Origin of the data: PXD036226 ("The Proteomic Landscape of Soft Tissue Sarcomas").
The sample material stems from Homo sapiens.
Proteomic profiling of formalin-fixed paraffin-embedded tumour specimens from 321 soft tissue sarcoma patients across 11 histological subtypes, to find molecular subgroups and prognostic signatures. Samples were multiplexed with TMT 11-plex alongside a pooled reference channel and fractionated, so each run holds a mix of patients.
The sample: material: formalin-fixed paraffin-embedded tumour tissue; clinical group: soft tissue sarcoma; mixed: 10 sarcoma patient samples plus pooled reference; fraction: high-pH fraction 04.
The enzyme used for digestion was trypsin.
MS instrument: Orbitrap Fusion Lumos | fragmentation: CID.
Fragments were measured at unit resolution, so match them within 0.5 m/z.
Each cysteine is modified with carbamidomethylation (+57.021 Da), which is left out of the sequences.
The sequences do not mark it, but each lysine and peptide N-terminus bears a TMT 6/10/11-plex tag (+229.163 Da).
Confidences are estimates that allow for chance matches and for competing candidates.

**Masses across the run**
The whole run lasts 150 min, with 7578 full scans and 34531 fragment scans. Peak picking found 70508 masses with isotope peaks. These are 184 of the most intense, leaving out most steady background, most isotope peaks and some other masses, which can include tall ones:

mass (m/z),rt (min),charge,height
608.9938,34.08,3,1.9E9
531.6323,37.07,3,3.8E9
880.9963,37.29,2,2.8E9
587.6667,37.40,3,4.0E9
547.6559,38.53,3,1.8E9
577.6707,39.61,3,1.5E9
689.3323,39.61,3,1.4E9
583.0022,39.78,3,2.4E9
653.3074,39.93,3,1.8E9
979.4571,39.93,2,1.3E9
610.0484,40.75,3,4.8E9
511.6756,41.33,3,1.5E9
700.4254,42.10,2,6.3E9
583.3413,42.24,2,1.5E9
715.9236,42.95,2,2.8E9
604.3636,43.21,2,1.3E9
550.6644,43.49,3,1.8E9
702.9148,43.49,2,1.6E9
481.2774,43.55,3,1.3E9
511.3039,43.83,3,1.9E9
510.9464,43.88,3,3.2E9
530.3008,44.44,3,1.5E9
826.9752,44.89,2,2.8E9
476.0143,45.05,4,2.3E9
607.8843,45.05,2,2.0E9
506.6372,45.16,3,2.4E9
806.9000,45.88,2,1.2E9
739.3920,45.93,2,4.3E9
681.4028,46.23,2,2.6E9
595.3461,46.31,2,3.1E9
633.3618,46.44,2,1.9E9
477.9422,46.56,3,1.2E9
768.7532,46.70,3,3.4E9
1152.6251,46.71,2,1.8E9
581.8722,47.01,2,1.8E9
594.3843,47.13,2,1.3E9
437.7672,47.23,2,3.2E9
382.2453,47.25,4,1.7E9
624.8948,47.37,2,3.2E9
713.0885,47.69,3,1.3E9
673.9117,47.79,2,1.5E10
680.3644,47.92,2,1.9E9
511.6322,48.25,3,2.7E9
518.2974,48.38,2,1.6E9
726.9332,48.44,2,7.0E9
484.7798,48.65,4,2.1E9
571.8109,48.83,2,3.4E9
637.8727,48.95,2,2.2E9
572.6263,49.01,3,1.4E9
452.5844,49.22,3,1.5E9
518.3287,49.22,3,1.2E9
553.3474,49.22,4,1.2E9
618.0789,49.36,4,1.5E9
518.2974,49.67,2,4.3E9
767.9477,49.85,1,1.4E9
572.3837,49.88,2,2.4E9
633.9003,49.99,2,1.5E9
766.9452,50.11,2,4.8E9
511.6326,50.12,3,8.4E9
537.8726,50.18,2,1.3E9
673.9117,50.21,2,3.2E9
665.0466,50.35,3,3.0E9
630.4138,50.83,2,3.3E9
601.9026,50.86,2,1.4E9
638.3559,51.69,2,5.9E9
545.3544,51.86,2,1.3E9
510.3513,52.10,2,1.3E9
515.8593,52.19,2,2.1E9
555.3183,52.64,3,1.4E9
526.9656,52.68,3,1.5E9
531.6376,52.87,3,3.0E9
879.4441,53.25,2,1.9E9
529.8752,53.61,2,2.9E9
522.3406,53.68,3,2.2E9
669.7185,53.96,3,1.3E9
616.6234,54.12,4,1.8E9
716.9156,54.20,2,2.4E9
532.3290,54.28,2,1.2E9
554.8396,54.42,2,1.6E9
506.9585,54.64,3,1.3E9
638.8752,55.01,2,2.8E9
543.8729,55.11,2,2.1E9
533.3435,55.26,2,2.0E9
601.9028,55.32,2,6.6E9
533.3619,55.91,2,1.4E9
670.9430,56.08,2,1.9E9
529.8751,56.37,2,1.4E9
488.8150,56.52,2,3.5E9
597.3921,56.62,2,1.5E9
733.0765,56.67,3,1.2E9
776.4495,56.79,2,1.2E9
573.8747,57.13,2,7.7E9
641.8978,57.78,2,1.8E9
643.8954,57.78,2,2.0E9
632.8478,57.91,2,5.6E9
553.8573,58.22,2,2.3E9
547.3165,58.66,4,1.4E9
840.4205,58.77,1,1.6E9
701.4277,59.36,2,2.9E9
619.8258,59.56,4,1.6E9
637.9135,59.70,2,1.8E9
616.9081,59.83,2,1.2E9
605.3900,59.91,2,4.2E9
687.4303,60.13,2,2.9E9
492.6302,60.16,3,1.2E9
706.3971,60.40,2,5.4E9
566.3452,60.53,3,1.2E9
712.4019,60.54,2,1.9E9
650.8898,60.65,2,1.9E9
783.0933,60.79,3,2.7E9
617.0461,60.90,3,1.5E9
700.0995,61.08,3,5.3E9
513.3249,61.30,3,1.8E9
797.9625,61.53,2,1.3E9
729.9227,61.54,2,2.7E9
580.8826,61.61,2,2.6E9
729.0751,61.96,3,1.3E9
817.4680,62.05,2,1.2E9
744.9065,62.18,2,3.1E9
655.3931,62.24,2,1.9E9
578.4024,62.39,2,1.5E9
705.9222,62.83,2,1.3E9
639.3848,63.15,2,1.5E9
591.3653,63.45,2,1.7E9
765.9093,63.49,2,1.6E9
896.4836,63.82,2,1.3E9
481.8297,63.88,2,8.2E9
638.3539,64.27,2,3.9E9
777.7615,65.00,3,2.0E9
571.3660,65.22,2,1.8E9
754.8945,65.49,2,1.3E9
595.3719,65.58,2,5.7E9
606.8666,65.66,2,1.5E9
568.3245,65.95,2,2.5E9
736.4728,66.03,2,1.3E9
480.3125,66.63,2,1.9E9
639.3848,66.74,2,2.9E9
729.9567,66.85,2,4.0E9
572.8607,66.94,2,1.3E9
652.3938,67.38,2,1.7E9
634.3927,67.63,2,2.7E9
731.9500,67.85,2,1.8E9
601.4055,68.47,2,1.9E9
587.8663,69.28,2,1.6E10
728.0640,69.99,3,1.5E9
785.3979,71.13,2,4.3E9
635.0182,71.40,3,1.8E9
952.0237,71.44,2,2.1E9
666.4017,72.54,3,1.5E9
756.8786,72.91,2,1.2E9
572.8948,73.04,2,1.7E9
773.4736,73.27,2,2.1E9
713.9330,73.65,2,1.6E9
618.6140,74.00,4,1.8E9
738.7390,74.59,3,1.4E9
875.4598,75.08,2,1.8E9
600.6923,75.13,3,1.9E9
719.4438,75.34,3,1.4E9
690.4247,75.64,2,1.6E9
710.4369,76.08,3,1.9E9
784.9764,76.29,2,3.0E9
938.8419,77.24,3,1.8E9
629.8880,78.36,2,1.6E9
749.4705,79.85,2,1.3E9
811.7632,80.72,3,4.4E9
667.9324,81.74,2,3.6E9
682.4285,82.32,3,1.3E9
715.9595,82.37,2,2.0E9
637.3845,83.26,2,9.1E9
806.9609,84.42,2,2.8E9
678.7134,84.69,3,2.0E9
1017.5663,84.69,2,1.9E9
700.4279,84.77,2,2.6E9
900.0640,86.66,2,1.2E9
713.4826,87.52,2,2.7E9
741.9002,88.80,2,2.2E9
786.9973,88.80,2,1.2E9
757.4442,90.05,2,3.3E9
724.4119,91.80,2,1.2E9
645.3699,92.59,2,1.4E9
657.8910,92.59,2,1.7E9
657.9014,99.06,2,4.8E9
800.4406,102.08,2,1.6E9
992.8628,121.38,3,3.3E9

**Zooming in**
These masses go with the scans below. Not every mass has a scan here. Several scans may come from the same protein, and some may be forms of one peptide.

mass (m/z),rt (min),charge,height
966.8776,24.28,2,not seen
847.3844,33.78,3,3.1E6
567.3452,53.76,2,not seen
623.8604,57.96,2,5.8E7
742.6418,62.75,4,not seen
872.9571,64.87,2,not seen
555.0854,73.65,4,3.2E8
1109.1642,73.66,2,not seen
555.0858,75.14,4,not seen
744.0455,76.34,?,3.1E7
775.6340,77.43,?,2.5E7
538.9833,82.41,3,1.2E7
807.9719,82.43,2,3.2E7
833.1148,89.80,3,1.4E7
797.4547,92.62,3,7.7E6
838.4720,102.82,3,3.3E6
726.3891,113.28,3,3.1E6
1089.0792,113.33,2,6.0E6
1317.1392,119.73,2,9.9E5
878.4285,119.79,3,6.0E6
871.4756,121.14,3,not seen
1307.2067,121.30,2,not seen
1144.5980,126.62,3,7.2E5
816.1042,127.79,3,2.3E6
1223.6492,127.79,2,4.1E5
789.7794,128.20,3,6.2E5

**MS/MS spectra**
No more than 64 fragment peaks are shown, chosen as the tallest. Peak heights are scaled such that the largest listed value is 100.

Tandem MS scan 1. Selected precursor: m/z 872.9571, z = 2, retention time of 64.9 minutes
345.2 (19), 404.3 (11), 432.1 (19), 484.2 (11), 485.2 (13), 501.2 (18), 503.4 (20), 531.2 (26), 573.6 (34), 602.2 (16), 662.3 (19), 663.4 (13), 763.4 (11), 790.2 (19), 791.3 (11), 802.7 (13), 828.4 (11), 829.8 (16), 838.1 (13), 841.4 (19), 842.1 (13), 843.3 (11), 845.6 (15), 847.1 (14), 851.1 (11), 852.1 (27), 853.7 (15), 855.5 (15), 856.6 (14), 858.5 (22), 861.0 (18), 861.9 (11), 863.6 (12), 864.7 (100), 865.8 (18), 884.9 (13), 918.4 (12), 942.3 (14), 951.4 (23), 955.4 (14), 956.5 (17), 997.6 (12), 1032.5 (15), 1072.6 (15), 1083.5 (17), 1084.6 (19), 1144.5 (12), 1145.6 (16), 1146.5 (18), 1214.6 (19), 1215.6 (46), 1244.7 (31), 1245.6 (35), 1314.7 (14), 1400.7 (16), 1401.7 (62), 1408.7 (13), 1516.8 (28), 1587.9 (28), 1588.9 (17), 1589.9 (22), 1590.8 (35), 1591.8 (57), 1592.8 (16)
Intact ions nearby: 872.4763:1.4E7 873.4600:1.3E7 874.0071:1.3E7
Assignments:
345.2  b1+
404.3  a2+
432.1  b2+
484.2  y3-NH3+
501.2  y3+
503.4  a3+
531.2  b3+
662.3  b4+
790.2  b5+
791.3  b5+ isotope
918.4  b6+
955.4  y7+
1032.5  b7+
1083.5  y8+
1145.6  b8+
1214.6  y9+
1244.7  b9+
1400.7  y11+
Suggested sequence: DSVMQQNLVYYR [0.99]

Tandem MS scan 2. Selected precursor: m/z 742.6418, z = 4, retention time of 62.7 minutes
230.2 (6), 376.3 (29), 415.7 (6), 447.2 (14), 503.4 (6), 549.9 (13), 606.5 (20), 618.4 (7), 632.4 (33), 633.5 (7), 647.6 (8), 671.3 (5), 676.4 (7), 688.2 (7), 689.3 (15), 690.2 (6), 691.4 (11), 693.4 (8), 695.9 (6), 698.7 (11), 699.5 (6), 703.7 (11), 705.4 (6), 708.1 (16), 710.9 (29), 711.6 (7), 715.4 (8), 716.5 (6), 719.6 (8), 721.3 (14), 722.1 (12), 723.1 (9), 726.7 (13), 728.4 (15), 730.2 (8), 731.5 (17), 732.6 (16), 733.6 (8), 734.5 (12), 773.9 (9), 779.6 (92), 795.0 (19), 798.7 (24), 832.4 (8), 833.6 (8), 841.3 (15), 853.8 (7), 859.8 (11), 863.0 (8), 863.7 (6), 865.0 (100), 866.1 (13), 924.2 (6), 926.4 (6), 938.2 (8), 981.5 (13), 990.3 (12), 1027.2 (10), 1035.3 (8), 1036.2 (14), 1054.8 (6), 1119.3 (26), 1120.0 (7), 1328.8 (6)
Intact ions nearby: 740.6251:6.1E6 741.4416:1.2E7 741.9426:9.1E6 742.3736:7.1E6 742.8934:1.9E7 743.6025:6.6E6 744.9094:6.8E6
Assignments:
376.3  y1+
447.2  y2+
549.9  b8++
606.5  b9++
632.4  y4+
633.5  y4+ isotope
671.3  b4+
731.5  y5+
859.8  b13++ or y6+
924.2  b14++
981.5  b15++
1119.3  b17++
Suggested sequence: TSRPENAIIYNNN[Deamidated]EDFQVGQAK [0.25]; else TSRPENAIIYNN[Deamidated]NEDFQVGQAK [0.25]; else TSRPENAIIYN[Deamidated]NNEDFQVGQAK [0.25]; else TSRPEN[Deamidated]AIIYNNNEDFQVGQAK [0.15]

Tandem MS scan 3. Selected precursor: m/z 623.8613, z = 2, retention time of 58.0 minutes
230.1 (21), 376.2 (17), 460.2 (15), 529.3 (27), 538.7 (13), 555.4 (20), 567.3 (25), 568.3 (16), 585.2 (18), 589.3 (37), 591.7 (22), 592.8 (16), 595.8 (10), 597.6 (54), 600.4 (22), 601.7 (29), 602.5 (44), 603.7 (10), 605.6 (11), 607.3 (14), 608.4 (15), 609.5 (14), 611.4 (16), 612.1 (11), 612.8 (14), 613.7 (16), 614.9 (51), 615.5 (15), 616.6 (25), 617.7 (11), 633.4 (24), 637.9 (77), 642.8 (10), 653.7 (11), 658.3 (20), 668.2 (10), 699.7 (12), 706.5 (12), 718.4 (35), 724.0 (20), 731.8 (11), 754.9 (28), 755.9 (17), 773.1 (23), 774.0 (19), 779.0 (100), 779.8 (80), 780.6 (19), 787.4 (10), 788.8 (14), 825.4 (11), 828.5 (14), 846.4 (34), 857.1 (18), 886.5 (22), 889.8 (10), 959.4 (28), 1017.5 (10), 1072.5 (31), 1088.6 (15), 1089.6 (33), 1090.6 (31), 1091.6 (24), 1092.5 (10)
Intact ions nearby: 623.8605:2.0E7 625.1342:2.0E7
Assignments:
460.2  b2+
529.3  y4+
589.3  b3+
614.9  parent-H2O++
658.3  y5+
718.4  b4+
787.4  y6+
846.4  b5+
886.5  y7+
959.4  b6+
1072.5  b7+
Suggested sequence: MVEEQLIR [0.99]

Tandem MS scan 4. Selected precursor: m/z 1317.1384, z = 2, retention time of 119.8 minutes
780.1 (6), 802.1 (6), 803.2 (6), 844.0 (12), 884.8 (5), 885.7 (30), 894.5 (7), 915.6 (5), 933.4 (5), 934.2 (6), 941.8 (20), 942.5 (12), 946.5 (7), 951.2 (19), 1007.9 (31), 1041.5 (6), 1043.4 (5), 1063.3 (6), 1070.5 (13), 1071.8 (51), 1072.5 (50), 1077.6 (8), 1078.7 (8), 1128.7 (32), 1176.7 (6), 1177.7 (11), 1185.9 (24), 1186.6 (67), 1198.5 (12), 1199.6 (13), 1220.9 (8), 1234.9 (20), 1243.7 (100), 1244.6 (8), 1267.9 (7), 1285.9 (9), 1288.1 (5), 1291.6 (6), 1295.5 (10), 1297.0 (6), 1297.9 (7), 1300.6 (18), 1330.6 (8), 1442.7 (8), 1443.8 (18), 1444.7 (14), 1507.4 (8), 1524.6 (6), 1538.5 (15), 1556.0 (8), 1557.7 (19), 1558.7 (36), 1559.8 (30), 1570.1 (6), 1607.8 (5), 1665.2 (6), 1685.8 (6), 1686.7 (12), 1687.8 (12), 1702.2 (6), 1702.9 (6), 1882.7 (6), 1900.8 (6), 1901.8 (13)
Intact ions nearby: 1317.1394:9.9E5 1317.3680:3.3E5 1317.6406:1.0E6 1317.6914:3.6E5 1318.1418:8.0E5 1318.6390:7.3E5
Assignments:
844.0  b12++
894.5  b13++
915.6  b6-H2O+
933.4  b6+
951.2  b14++ or y16-H2O++
1070.5  b7+
1128.7  b17++
1199.6  b8+
1330.6  b9+
1443.8  b10+
1444.7  b10+ isotope
1558.7  b11+
1559.8  b11+ isotope
1686.7  b12+
1687.8  b12+ isotope
1901.8  y16-NH3+
Suggested sequence: EENLSMHQ[Deamidated]MLDQTLLELNNM [0.85]; else EENLSMHQMLDQ[Deamidated]TLLELNNM [0.10]

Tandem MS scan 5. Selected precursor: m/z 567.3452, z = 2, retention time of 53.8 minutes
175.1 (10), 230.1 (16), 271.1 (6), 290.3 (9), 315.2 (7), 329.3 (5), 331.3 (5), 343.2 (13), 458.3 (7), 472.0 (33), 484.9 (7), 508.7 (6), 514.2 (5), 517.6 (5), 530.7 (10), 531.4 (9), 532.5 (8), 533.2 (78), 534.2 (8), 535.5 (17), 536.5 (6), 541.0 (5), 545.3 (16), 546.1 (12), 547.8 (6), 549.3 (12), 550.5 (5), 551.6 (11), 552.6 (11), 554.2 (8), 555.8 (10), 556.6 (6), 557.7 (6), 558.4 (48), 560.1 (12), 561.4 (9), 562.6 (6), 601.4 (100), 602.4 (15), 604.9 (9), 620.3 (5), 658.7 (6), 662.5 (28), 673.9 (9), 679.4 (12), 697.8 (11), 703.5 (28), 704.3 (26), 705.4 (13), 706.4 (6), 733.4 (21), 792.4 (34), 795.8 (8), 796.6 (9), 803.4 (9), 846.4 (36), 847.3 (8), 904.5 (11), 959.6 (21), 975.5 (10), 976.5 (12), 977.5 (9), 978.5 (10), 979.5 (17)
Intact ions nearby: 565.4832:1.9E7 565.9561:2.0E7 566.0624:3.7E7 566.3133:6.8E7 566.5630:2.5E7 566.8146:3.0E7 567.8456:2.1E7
Assignments:
175.1  y1+
271.1  y2-NH3+
331.3  b1+
533.2  b3+
534.2  b3+ isotope
558.4  parent-H2O++
601.4  y5+
602.4  y5+ isotope
620.3  b4+
733.4  b5+
803.4  y7+
846.4  b6+
847.3  b6+ isotope
959.6  b7+
Suggested sequence: TSDSLLLR [0.99]

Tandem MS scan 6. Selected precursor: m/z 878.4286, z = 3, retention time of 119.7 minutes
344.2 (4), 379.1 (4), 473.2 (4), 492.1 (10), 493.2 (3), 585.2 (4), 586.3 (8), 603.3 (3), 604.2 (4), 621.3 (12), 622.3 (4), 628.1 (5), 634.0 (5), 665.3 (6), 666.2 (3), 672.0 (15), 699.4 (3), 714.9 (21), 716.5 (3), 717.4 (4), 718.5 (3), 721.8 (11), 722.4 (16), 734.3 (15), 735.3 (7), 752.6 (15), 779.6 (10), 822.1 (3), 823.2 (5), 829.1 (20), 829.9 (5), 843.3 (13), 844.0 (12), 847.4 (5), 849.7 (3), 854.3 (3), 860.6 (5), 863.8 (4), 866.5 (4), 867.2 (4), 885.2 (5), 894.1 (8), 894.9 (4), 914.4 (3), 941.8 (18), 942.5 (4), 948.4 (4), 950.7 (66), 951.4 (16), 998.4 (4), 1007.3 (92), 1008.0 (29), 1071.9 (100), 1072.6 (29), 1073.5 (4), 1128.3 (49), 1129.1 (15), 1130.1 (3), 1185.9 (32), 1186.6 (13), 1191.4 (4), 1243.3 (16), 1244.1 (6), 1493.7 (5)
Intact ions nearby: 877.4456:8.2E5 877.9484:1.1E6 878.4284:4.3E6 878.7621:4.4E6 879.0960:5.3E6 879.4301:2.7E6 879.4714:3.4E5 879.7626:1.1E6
Assignments:
379.1  y3+
492.1  y4+
493.2  y4+ isotope
585.2  b3-NH3+
603.3  y5-H2O+
604.2  y5-NH3+
621.3  y5+
622.3  y5+ isotope
665.3  b9++
717.4  y6-NH3+
721.8  b10++
734.3  y6+
735.3  y6+ isotope
779.6  b11++
843.3  b12++
847.4  y7+
894.1  b13++
948.4  y8+
950.7  b14++
1007.3  b15++
1071.9  b16++
1128.3  b17++
1185.9  b18++
1191.4  y10+
Suggested sequence: EENLSMHQMLDQTLLELN[Deamidated]NM [0.60]; else EENLSMHQMLDQTLLELNN[Deamidated]M [0.20]; else anything else [0.20]

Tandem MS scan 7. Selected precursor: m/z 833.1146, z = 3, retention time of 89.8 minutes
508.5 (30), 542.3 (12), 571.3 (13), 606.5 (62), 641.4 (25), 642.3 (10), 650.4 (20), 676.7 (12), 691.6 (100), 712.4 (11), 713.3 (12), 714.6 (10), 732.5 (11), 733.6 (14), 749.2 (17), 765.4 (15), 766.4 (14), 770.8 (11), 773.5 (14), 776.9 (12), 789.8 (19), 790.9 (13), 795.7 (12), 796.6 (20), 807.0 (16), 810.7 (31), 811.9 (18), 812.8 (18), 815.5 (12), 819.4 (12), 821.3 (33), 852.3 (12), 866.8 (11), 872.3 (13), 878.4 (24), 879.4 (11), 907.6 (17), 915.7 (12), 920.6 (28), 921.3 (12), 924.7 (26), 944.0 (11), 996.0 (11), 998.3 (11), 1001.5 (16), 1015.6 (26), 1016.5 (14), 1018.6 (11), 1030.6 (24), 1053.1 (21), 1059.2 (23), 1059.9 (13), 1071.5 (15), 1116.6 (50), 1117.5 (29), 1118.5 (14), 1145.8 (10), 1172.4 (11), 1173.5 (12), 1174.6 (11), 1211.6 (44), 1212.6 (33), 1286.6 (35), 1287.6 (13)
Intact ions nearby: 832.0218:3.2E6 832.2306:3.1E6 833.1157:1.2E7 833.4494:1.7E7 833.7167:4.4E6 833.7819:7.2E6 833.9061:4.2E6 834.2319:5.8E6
Assignments:
508.5  y8++
542.3  b3+
606.5  y10++
641.4  b4+
642.3  b4+ isotope
650.4  y5+
691.6  y12++
712.4  b5+
765.4  y6+
810.7  b13++
878.4  y7+
879.4  y7+ isotope
924.7  b15++
1001.5  b7+
1015.6  y8+
1016.5  y8+ isotope
1116.6  b8+
1117.5  b8+ isotope
1173.5  b9+
1174.6  b9+ isotope
1211.6  y10+
1212.6  y10+ isotope
1286.6  b10+
1287.6  b10+ isotope
Suggested sequence: NVVVACEN[Deamidated]GLPVHLDQSIFR [0.99]

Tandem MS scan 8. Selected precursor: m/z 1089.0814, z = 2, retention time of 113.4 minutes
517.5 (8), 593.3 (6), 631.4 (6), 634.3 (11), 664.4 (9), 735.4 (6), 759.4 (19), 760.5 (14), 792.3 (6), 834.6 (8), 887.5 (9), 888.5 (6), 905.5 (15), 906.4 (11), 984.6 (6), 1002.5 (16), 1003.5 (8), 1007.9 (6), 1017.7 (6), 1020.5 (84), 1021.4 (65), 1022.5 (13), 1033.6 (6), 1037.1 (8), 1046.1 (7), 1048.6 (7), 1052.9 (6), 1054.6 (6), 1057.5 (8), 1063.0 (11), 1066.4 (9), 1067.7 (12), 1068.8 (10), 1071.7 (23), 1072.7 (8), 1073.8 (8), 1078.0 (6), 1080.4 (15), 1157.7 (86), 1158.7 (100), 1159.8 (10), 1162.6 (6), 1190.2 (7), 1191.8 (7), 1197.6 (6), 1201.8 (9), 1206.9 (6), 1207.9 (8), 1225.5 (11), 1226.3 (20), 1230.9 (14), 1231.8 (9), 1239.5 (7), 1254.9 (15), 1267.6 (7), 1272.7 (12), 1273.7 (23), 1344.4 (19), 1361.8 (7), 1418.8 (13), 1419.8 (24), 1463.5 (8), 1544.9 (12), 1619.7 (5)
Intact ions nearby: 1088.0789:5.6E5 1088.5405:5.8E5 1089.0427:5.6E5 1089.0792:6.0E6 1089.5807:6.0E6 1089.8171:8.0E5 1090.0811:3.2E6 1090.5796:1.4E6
Assignments:
517.5  y4+
634.3  b4+
759.4  y6+
792.3  b6+
887.5  b7-H2O+
905.5  b7+
906.4  b7+ isotope
1002.5  b8-H2O+
1020.5  b8+
1021.4  b8+ isotope
1157.7  y10+
1162.6  a10+
1272.7  y11+
1418.8  b12+
Suggested sequence: SMGEGTIN[Deamidated]GLLDELLQTR [0.85]; else anything else [0.15]

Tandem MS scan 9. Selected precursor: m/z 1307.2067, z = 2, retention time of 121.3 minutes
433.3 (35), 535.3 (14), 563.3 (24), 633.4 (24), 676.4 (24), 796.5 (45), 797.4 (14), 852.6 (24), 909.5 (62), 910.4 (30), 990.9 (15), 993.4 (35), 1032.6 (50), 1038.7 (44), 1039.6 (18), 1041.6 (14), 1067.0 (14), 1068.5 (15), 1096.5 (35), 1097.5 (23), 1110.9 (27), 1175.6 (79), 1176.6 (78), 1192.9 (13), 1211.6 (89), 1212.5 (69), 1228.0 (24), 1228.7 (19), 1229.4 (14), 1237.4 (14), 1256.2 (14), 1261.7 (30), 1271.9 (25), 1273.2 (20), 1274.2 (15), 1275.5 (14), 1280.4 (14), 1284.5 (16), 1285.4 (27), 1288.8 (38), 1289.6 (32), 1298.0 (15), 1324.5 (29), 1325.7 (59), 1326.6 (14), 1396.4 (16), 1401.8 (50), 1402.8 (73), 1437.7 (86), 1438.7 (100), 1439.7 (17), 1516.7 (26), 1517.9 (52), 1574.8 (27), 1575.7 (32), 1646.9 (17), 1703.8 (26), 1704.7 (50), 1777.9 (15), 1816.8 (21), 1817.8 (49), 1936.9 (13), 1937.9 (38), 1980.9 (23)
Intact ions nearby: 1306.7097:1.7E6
Assignments:
433.3  y2+
535.3  a3+
563.3  b3+
633.4  y4+
676.4  b4+
796.5  y5+
797.4  y5+ isotope
852.6  b12++
909.5  y6+
910.4  y6+ isotope
1038.7  y7+
1039.6  y7+ isotope
1068.5  a7+
1096.5  b7+
1097.5  b7+ isotope
1175.6  y8+
1211.6  b8+
1212.5  b8+ isotope
1288.8  y9+
1289.6  y9+ isotope
1324.5  b9+
1401.8  y10+
1437.7  b10+
1516.7  y11+
1574.8  b11+
1575.7  b11+ isotope
1703.8  b12+
1816.8  b13+
1936.9  y14+
Suggested sequence: YGIICMEDLIHEIYTVGK picked at isotope +1 [0.99]

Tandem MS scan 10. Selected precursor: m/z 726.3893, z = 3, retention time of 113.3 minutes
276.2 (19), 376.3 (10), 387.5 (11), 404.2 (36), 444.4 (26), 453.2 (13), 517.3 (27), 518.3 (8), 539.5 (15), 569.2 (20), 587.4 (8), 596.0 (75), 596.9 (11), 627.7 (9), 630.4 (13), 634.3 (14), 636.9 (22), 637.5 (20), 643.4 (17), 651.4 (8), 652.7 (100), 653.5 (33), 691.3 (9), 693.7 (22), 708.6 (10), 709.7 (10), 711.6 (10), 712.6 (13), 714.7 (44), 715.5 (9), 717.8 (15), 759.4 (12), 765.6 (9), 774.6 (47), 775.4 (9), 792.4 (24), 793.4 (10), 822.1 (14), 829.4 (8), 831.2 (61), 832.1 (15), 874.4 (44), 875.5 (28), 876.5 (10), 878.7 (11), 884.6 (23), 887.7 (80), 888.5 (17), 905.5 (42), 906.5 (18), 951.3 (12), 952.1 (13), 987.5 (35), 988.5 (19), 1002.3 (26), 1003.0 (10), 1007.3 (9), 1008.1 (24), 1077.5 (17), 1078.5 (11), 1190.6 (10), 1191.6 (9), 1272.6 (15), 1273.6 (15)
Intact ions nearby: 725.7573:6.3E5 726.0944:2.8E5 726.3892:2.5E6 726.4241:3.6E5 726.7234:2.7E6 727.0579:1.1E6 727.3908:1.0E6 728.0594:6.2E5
The same neutral mass as scan 8, in a different charge state and at about the same time. The peaks in common include that scan's b4+, b6+, b7+, y4+, y6+ and y11+.
Assignments:
276.2  y2+
404.2  y3+
517.3  y4+
518.3  y4+ isotope
539.5  b9++
596.0  b10++
630.4  y5+
634.3  b4+
636.9  y11++
643.4  b11-H2O++
652.7  b11++
691.3  b5+
693.7  y12++
759.4  y6+
765.6  b13-H2O++
774.6  b13++
792.4  b6+
793.4  b6+ isotope
822.1  b14-H2O++
831.2  b14++
874.4  y7+
875.5  y7+ isotope
887.7  b15++
905.5  b7+
906.5  b7+ isotope
987.5  y8+
988.5  y8+ isotope
1077.5  b9+
1078.5  b9+ isotope
1190.6  b10+
1191.6  b10+ isotope
1272.6  y11+
1273.6  y11+ isotope
Suggested sequence: SMGEGTIN[Deamidated]GLLDELLQTR [0.95]

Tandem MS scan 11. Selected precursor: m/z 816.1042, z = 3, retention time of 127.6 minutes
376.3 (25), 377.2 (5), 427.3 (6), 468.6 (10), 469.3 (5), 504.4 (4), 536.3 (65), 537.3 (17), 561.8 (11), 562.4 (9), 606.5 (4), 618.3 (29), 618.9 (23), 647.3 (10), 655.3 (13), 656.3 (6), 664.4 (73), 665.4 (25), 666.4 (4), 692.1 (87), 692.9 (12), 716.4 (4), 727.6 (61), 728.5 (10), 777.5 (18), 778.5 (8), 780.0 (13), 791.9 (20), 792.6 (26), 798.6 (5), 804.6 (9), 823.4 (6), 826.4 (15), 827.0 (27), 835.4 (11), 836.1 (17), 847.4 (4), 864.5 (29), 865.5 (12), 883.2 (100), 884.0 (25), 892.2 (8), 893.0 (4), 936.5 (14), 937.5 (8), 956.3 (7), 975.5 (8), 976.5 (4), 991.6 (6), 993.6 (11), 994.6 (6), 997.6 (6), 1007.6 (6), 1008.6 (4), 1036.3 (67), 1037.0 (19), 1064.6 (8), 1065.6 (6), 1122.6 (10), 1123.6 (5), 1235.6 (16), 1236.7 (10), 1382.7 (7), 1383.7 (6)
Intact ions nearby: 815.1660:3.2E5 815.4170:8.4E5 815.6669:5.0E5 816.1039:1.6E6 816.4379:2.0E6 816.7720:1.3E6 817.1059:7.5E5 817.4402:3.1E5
Assignments:
376.3  y1+
377.2  y1+ isotope
536.3  y2+
537.3  y2+ isotope
561.8  b8++
606.5  y8++
618.3  b9++
647.3  y3-NH3+
655.3  b3+
656.3  b3+ isotope
664.4  y3+
665.4  y3+ isotope
692.1  b10++
727.6  b11++
777.5  y4+
778.5  y4+ isotope
791.9  b12++
823.4  b5+
826.4  b13-H2O++
835.4  b13++
864.5  y5+
865.5  y5+ isotope
883.2  b14-H2O++
892.2  b14++
936.5  b6+
937.5  b6+ isotope
956.3  b15++
975.5  y6-H2O+
993.6  y6+
994.6  y6+ isotope
1007.6  b7+
1008.6  b7+ isotope
1036.3  b16++
1064.6  y7+
1065.6  y7+ isotope
1122.6  b8+
1123.6  b8+ isotope
1235.6  b9+
1236.7  b9+ isotope
1382.7  b10+
1383.7  b10+ isotope
Suggested sequence: DFYPAIADLFAESLQCK [0.99]

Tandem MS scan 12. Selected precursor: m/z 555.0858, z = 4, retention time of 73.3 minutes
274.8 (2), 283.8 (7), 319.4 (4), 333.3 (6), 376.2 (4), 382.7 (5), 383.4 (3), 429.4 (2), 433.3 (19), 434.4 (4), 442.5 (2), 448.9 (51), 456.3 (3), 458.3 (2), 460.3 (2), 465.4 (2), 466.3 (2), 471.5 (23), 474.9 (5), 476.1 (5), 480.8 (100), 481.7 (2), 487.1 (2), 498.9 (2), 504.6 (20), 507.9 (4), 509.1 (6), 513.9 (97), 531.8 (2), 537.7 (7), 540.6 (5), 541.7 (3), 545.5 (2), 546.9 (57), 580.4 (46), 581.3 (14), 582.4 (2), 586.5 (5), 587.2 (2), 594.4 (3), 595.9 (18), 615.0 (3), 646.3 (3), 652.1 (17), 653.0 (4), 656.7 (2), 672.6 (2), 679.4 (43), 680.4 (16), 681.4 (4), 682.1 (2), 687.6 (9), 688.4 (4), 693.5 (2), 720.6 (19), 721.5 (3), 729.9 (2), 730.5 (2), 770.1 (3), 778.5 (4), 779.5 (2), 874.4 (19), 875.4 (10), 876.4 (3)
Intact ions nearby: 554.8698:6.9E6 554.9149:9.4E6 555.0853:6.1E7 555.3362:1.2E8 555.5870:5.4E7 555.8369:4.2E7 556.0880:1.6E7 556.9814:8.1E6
Assignments: no assignments
Suggested sequence: no reliable match

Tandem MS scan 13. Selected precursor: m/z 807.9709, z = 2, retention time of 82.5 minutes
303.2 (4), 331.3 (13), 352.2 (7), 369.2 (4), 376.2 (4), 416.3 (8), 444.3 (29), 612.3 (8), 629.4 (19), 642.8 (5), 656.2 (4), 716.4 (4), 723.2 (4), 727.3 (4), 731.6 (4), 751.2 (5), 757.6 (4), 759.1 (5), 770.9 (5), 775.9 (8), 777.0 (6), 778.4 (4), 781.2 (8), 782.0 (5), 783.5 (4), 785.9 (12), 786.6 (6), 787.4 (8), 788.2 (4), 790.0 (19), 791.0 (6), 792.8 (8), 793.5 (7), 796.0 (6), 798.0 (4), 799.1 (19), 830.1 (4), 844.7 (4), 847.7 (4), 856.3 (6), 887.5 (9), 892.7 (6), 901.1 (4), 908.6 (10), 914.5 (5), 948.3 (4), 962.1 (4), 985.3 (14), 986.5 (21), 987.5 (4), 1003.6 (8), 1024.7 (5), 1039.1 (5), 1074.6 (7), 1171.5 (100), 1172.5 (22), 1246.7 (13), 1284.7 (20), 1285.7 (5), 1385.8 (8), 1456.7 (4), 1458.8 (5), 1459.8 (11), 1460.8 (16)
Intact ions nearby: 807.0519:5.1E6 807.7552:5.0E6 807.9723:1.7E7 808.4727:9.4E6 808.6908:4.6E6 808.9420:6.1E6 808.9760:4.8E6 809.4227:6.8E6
Assignments:
303.2  a1+
331.3  b1+
352.2  y3-NH3+
369.2  y3+
416.3  a2+
444.3  b2+
629.4  y5+
642.8  y11++
799.1  parent-H2O++
887.5  b6+
986.5  b7+
987.5  b7+ isotope
1003.6  y8+
1074.6  y9+
1171.5  y10+
1172.5  y10+ isotope
1246.7  b9+
1284.7  y11+
1285.7  y11+ isotope
Suggested sequence: TLPAFQVPYPPR [0.99]

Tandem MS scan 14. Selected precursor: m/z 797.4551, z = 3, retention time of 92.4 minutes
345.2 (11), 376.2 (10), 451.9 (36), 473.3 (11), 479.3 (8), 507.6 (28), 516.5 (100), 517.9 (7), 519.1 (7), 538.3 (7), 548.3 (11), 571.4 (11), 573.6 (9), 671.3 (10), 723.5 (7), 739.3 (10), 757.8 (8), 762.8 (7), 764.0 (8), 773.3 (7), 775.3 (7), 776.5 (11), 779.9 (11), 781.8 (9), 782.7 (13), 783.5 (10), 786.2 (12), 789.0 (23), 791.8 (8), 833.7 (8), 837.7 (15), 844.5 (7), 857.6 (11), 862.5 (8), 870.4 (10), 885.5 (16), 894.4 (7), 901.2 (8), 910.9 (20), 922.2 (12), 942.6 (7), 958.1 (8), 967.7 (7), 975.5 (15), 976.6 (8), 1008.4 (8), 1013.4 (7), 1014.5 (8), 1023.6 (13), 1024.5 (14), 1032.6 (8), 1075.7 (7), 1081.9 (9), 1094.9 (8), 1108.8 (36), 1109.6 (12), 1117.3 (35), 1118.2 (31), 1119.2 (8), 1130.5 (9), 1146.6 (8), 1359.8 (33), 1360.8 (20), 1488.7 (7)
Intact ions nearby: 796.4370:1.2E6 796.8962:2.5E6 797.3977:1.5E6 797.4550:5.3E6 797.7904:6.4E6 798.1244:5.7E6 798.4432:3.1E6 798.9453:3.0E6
Assignments:
345.2  b1+
451.9  y7++
516.5  y8++
548.3  y4+
571.4  b3+
573.6  b9++
671.3  b11-H2O++
791.8  parent-H2O+++
862.5  b6+
885.5  y7-NH3+
910.9  y16++
922.2  b15++
958.1  y17-H2O++
975.5  b7+
976.6  b7+ isotope
1014.5  y8-NH3+ or y18-H2O++
1023.6  y18++
1108.8  b18++
1146.6  y9+
1359.8  b11+
1360.8  b11+ isotope
1488.7  b12+
Suggested sequence: DLLFGSIVAVDEPTRPIYR [0.99]

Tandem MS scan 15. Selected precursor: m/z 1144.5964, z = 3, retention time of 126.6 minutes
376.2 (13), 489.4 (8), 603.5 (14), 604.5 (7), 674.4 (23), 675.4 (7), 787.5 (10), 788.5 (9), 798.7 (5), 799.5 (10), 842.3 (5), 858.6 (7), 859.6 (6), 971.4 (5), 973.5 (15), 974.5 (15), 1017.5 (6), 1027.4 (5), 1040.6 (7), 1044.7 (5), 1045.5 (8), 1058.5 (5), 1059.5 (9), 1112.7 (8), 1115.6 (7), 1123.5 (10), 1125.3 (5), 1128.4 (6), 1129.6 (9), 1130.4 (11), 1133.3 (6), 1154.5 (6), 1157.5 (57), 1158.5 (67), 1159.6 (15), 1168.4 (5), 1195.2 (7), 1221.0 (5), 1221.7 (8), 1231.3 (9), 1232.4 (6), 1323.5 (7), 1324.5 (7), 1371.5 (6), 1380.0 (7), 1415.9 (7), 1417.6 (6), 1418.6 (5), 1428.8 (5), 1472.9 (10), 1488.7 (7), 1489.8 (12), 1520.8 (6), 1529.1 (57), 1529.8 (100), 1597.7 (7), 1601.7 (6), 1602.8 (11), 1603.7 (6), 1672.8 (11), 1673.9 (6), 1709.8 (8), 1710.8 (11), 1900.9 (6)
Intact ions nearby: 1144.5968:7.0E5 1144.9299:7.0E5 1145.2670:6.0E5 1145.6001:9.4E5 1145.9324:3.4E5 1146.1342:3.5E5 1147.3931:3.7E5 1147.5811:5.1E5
Assignments:
376.2  y1+
489.4  y2+
603.5  y3+
604.5  y3+ isotope
674.4  y4+
675.4  y4+ isotope
787.5  y5+
842.3  b6+
858.6  y6+
971.4  b7+
973.5  y7+
1044.7  y8+
1058.5  b8+
1157.5  b9+
1221.0  b21-H2O++
1231.3  y21++
1380.0  b24++
1529.1  b27++
1709.8  b14+
Suggested sequence: EPVGDDESVPENVLSFDDLTADALANLK [0.99]

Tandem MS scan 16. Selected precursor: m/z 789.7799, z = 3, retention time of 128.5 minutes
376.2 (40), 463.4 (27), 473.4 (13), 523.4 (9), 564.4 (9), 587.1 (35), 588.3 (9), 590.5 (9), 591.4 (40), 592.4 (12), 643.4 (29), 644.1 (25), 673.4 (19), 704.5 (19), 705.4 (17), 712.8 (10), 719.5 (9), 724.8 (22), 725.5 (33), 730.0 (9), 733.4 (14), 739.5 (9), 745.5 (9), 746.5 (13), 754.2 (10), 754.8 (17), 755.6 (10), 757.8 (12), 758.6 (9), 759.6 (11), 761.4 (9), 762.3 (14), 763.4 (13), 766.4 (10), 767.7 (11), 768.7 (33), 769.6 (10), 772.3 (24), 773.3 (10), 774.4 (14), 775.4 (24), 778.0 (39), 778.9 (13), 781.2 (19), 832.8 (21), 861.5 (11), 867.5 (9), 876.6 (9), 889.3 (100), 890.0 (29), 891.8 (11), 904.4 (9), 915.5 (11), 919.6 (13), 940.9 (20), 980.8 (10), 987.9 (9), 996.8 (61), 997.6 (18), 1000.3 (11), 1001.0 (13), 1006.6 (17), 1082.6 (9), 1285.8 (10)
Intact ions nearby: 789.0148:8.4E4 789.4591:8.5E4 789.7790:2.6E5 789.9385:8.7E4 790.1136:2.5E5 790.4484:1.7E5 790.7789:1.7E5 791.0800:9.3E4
Assignments:
376.2  y1+
463.4  y2+
587.1  b8++
591.4  y3+
592.4  y3+ isotope
643.4  b9++
704.5  y4+
759.6  b11-H2O++
768.7  b11++
889.3  b13++
915.5  b6+
919.6  y6+
996.8  b15++
1082.6  y7+
1285.8  b9+
Suggested sequence: MAEQIIQEIYSQIQSK [0.90]

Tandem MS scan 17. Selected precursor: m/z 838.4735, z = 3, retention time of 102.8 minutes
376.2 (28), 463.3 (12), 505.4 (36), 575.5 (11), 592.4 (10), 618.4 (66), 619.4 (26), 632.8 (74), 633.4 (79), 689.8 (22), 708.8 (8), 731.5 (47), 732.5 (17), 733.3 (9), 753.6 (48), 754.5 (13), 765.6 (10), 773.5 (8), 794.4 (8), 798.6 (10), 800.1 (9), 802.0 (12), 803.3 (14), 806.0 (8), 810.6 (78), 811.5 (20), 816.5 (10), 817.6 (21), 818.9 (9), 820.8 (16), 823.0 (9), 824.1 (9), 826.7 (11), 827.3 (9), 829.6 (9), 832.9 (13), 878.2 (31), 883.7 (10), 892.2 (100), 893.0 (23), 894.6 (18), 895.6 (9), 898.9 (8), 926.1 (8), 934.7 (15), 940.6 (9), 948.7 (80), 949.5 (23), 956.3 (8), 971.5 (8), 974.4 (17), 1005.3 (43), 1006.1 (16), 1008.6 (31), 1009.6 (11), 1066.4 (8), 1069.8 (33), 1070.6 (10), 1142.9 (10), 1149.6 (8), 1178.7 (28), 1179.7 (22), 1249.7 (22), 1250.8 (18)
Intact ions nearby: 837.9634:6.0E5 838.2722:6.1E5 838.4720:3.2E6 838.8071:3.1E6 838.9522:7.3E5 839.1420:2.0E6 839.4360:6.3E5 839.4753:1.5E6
Assignments:
376.2  y1+
505.4  y2+
575.5  b8++
618.4  y3+
619.4  y3+ isotope
632.8  b9++
731.5  y4+
732.5  y4+ isotope
753.6  b11++
810.6  b12++
892.2  b13++
894.6  y5+
895.6  y5+ isotope
948.7  b14++
1005.3  b15++
1008.6  y6+
1009.6  y6+ isotope
1069.8  b16++
1149.6  b8+
1249.7  y8+
1250.8  y8+ isotope
Suggested sequence: YRGPGIFEDLQNYILEK [0.99]

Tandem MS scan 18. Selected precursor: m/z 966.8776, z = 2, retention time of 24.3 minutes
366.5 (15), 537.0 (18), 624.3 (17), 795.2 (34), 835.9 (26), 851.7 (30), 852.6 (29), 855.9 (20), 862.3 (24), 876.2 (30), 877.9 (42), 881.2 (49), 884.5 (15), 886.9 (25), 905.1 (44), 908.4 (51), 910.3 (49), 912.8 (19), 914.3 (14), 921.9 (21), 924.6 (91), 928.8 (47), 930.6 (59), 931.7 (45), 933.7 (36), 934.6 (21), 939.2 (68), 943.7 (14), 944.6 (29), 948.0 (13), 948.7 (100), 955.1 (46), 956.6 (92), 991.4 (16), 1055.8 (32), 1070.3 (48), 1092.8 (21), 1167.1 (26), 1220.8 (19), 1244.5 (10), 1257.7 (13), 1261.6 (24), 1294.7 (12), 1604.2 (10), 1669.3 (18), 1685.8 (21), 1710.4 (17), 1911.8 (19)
Assignments: no assignments
Suggested sequence: none found

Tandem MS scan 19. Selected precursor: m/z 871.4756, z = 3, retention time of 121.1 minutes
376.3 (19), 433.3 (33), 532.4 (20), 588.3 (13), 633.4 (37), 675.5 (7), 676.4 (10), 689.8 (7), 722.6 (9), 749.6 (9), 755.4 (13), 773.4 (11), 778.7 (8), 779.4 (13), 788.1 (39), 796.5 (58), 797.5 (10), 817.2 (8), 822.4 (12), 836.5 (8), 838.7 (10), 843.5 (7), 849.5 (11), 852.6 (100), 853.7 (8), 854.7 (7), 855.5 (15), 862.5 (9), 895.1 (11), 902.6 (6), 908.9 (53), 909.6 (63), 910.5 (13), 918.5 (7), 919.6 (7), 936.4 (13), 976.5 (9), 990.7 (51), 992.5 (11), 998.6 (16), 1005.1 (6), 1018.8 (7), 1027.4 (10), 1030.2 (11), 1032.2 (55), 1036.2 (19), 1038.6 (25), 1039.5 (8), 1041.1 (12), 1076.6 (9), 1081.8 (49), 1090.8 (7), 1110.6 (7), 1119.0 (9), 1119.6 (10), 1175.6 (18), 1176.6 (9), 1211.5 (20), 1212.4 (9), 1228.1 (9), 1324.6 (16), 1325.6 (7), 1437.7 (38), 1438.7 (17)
Assignments:
376.3  y1+
433.3  y2+
532.4  y3+
633.4  y4+
676.4  b4+
788.1  b11++
796.5  y5+
797.5  y5+ isotope
836.5  b5+
843.5  b12-H2O++
852.6  b12++
908.9  b13++
909.6  y6+
910.5  y6+ isotope
990.7  b14++
1032.2  b15-H2O++
1038.6  y7+
1039.5  y7+ isotope
1041.1  b15++
1081.8  b16-H2O++ or y16++
1090.8  b16++
1119.0  b17++
1175.6  y8+
1176.6  y8+ isotope
1211.5  b8+
1212.4  b8+ isotope
1324.6  b9+
1325.6  b9+ isotope
1437.7  b10+
1438.7  b10+ isotope
Suggested sequence: YGIICMEDLIHEIYTVGK [0.99]

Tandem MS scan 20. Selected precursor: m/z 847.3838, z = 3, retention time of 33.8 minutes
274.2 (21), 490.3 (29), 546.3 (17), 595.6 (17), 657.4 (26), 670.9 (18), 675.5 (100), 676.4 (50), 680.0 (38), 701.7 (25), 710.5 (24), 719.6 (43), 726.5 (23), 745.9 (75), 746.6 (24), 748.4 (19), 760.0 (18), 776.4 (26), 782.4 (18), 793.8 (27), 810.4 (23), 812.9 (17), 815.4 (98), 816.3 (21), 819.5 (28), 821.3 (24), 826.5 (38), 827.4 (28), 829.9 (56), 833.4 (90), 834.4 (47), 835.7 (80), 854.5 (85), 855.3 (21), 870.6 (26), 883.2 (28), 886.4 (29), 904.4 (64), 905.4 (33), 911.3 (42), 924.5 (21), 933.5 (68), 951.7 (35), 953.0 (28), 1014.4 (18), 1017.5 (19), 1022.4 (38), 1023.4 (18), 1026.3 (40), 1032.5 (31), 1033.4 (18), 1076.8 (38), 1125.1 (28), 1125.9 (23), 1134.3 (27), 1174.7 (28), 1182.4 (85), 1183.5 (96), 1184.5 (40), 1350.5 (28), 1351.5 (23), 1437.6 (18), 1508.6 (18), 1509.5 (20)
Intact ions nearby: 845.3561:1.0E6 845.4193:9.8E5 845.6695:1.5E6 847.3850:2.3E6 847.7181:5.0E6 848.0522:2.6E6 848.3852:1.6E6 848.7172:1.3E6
Assignments:
274.2  y2+
490.3  y4+
595.6  y12++
670.9  y14-H2O++
680.0  y14++
710.5  b11-H2O++
719.6  b11++
745.9  b12-H2O++
748.4  b4+
760.0  y15++
776.4  y7+
833.4  y8+
834.4  y8+ isotope
854.5  b14++
883.2  b15++
886.4  y9-H2O+
904.4  y9+
905.4  y9+ isotope
924.5  b16-H2O++
933.5  b16++
953.0  b17-H2O++
1014.4  y10-H2O+
1022.4  b7+
1023.4  b7+ isotope
1026.3  b18++
1032.5  y10+
1033.4  y10+ isotope
1076.8  b19++
1125.1  b20-H2O++
1134.3  b20++
1174.7  b21-H2O++
1182.4  b8+
1183.5  b21++
1350.5  b10+
1351.5  b10+ isotope
1437.6  b11+
1508.6  b12+
1509.5  b12+ isotope
Suggested sequence: EQCTGGCCPASAQAGTGQTDVR [0.99]

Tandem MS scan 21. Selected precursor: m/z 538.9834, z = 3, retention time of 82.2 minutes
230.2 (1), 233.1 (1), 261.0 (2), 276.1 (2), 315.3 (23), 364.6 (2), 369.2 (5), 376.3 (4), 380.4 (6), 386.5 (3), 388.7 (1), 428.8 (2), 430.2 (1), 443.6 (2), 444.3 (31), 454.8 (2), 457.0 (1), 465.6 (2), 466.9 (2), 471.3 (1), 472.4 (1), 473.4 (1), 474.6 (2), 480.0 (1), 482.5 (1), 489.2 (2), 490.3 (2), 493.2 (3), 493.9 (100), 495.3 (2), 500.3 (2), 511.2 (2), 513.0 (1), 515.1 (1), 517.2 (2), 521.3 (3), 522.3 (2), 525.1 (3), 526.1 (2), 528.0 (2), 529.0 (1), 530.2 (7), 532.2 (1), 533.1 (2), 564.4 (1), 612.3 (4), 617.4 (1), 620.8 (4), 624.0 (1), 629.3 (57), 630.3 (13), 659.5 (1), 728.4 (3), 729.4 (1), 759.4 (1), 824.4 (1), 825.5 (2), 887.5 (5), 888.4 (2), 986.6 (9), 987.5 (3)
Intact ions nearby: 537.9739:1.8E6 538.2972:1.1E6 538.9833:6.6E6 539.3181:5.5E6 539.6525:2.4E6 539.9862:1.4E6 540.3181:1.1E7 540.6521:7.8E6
Same neutral mass as scan 13, at another charge and at about the same time. Shared peaks include that scan's b6+, b7+, y3+ and y5+.
Assignments:
315.3  y5++
364.6  y6++
369.2  y3+
444.3  b2+ or b6++
493.9  b7++
629.3  y5+
630.3  y5+ isotope
728.4  y6+
729.4  y6+ isotope
887.5  b6+
888.4  b6+ isotope
986.6  b7+
987.5  b7+ isotope
Suggested sequence: TLPAFQVPYPPR [0.99]

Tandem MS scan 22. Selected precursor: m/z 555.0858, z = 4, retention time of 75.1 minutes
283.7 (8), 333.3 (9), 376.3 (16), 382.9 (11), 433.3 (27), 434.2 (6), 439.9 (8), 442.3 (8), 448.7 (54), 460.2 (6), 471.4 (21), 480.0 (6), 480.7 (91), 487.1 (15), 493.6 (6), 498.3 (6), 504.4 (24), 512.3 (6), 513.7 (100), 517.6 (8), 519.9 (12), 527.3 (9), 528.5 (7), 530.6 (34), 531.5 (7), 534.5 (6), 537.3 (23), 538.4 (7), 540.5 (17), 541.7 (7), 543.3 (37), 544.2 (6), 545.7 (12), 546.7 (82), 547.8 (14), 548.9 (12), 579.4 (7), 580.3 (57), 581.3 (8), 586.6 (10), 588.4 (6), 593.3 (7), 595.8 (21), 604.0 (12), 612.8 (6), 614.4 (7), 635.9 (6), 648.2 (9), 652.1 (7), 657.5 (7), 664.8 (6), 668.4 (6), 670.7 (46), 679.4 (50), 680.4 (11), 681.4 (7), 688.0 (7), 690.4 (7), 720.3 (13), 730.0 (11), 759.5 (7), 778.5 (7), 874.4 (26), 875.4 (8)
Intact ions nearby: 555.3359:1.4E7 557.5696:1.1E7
Assignments: no assignments
Suggested sequence: not identified

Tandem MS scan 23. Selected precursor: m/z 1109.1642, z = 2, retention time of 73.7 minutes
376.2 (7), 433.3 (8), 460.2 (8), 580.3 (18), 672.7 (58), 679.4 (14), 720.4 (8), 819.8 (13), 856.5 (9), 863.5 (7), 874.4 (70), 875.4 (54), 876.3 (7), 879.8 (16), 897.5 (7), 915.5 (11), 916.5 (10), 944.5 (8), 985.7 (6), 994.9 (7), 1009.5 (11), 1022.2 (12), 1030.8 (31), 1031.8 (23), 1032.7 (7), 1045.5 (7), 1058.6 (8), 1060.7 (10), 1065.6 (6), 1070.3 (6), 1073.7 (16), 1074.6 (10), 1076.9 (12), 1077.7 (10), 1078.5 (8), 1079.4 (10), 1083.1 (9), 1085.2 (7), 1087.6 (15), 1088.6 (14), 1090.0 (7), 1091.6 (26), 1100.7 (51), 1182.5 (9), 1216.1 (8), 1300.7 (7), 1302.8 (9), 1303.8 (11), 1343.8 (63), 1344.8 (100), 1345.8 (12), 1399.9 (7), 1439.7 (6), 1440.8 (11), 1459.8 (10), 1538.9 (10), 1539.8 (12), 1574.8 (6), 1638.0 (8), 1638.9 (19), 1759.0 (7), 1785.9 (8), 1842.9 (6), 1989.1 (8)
Assignments: no assignments
Suggested sequence: unassigned

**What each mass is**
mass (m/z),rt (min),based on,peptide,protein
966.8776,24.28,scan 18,unassigned,-
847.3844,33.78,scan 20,EQCTGGCCPASAQAGTGQTDVR,TNXB
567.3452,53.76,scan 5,TSDSLLLR,TNXB
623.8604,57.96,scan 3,MVEEQLIR,CSPG4
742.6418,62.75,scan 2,TSRPENAIIYNNN[Deamidated]EDFQVGQAK (site uncertain),TKT
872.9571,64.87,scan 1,DSVMQQNLVYYR,P3H4
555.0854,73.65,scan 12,unassigned,-
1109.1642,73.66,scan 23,unassigned,-
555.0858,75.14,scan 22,unassigned,-
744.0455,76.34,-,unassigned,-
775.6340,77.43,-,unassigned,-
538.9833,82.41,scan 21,TLPAFQVPYPPR,P3H4
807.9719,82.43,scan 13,TLPAFQVPYPPR,P3H4
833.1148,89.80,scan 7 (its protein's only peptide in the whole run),NVVVACEN[Deamidated]GLPVHLDQSIFR,ANG (rests on one peptide)
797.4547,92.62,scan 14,DLLFGSIVAVDEPTRPIYR,CSPG4
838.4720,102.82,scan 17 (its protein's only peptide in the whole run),YRGPGIFEDLQNYILEK,TMX4 (rests on one peptide)
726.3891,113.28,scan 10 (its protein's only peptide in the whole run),SMGEGTIN[Deamidated]GLLDELLQTR,CASP1 (or a close relative) (rests on one peptide)
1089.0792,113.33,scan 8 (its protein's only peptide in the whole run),SMGEGTIN[Deamidated]GLLDELLQTR,CASP1 (or a close relative) (rests on one peptide)
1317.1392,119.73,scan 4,EENLSMHQ[Deamidated]MLDQTLLELNNM (site uncertain),TPM1 (or a close relative)
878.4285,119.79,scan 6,EENLSMHQMLDQTLLELN[Deamidated]NM (site uncertain),TPM1 (or a close relative)
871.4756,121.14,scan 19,YGIICMEDLIHEIYTVGK,RPL7
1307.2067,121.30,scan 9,YGIICMEDLIHEIYTVGK picked at isotope +1,RPL7
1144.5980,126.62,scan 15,EPVGDDESVPENVLSFDDLTADALANLK,SARS1
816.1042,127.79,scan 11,DFYPAIADLFAESLQCK,P3H4
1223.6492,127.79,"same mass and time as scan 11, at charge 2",DFYPAIADLFAESLQCK,P3H4
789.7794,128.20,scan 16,MAEQIIQEIYSQIQSK,TKT

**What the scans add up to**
- Scans 1, 11, 13 and 21: 3 peptides of Endoplasmic reticulum protein SC65 (P3H4, Q92791). These scans cover residues 122-133, 256-272 and 326-337 of its 437 residues.
- Scans 2 and 16: 2 peptides of Transketolase (TKT, P29401). These scans cover residues 266-281 and 472-493 of its 623 residues.
- Scans 3 and 14: 2 peptides of Chondroitin sulfate proteoglycan 4 (CSPG4, Q6UVK1). These scans cover residues 1062-1080 and 1424-1431 of its 2322 residues.
- Scans 5 and 20: 2 peptides of Tenascin-X (TNXB, P22105). These scans cover residues 119-140 and 1074-1081 of its 4244 residues.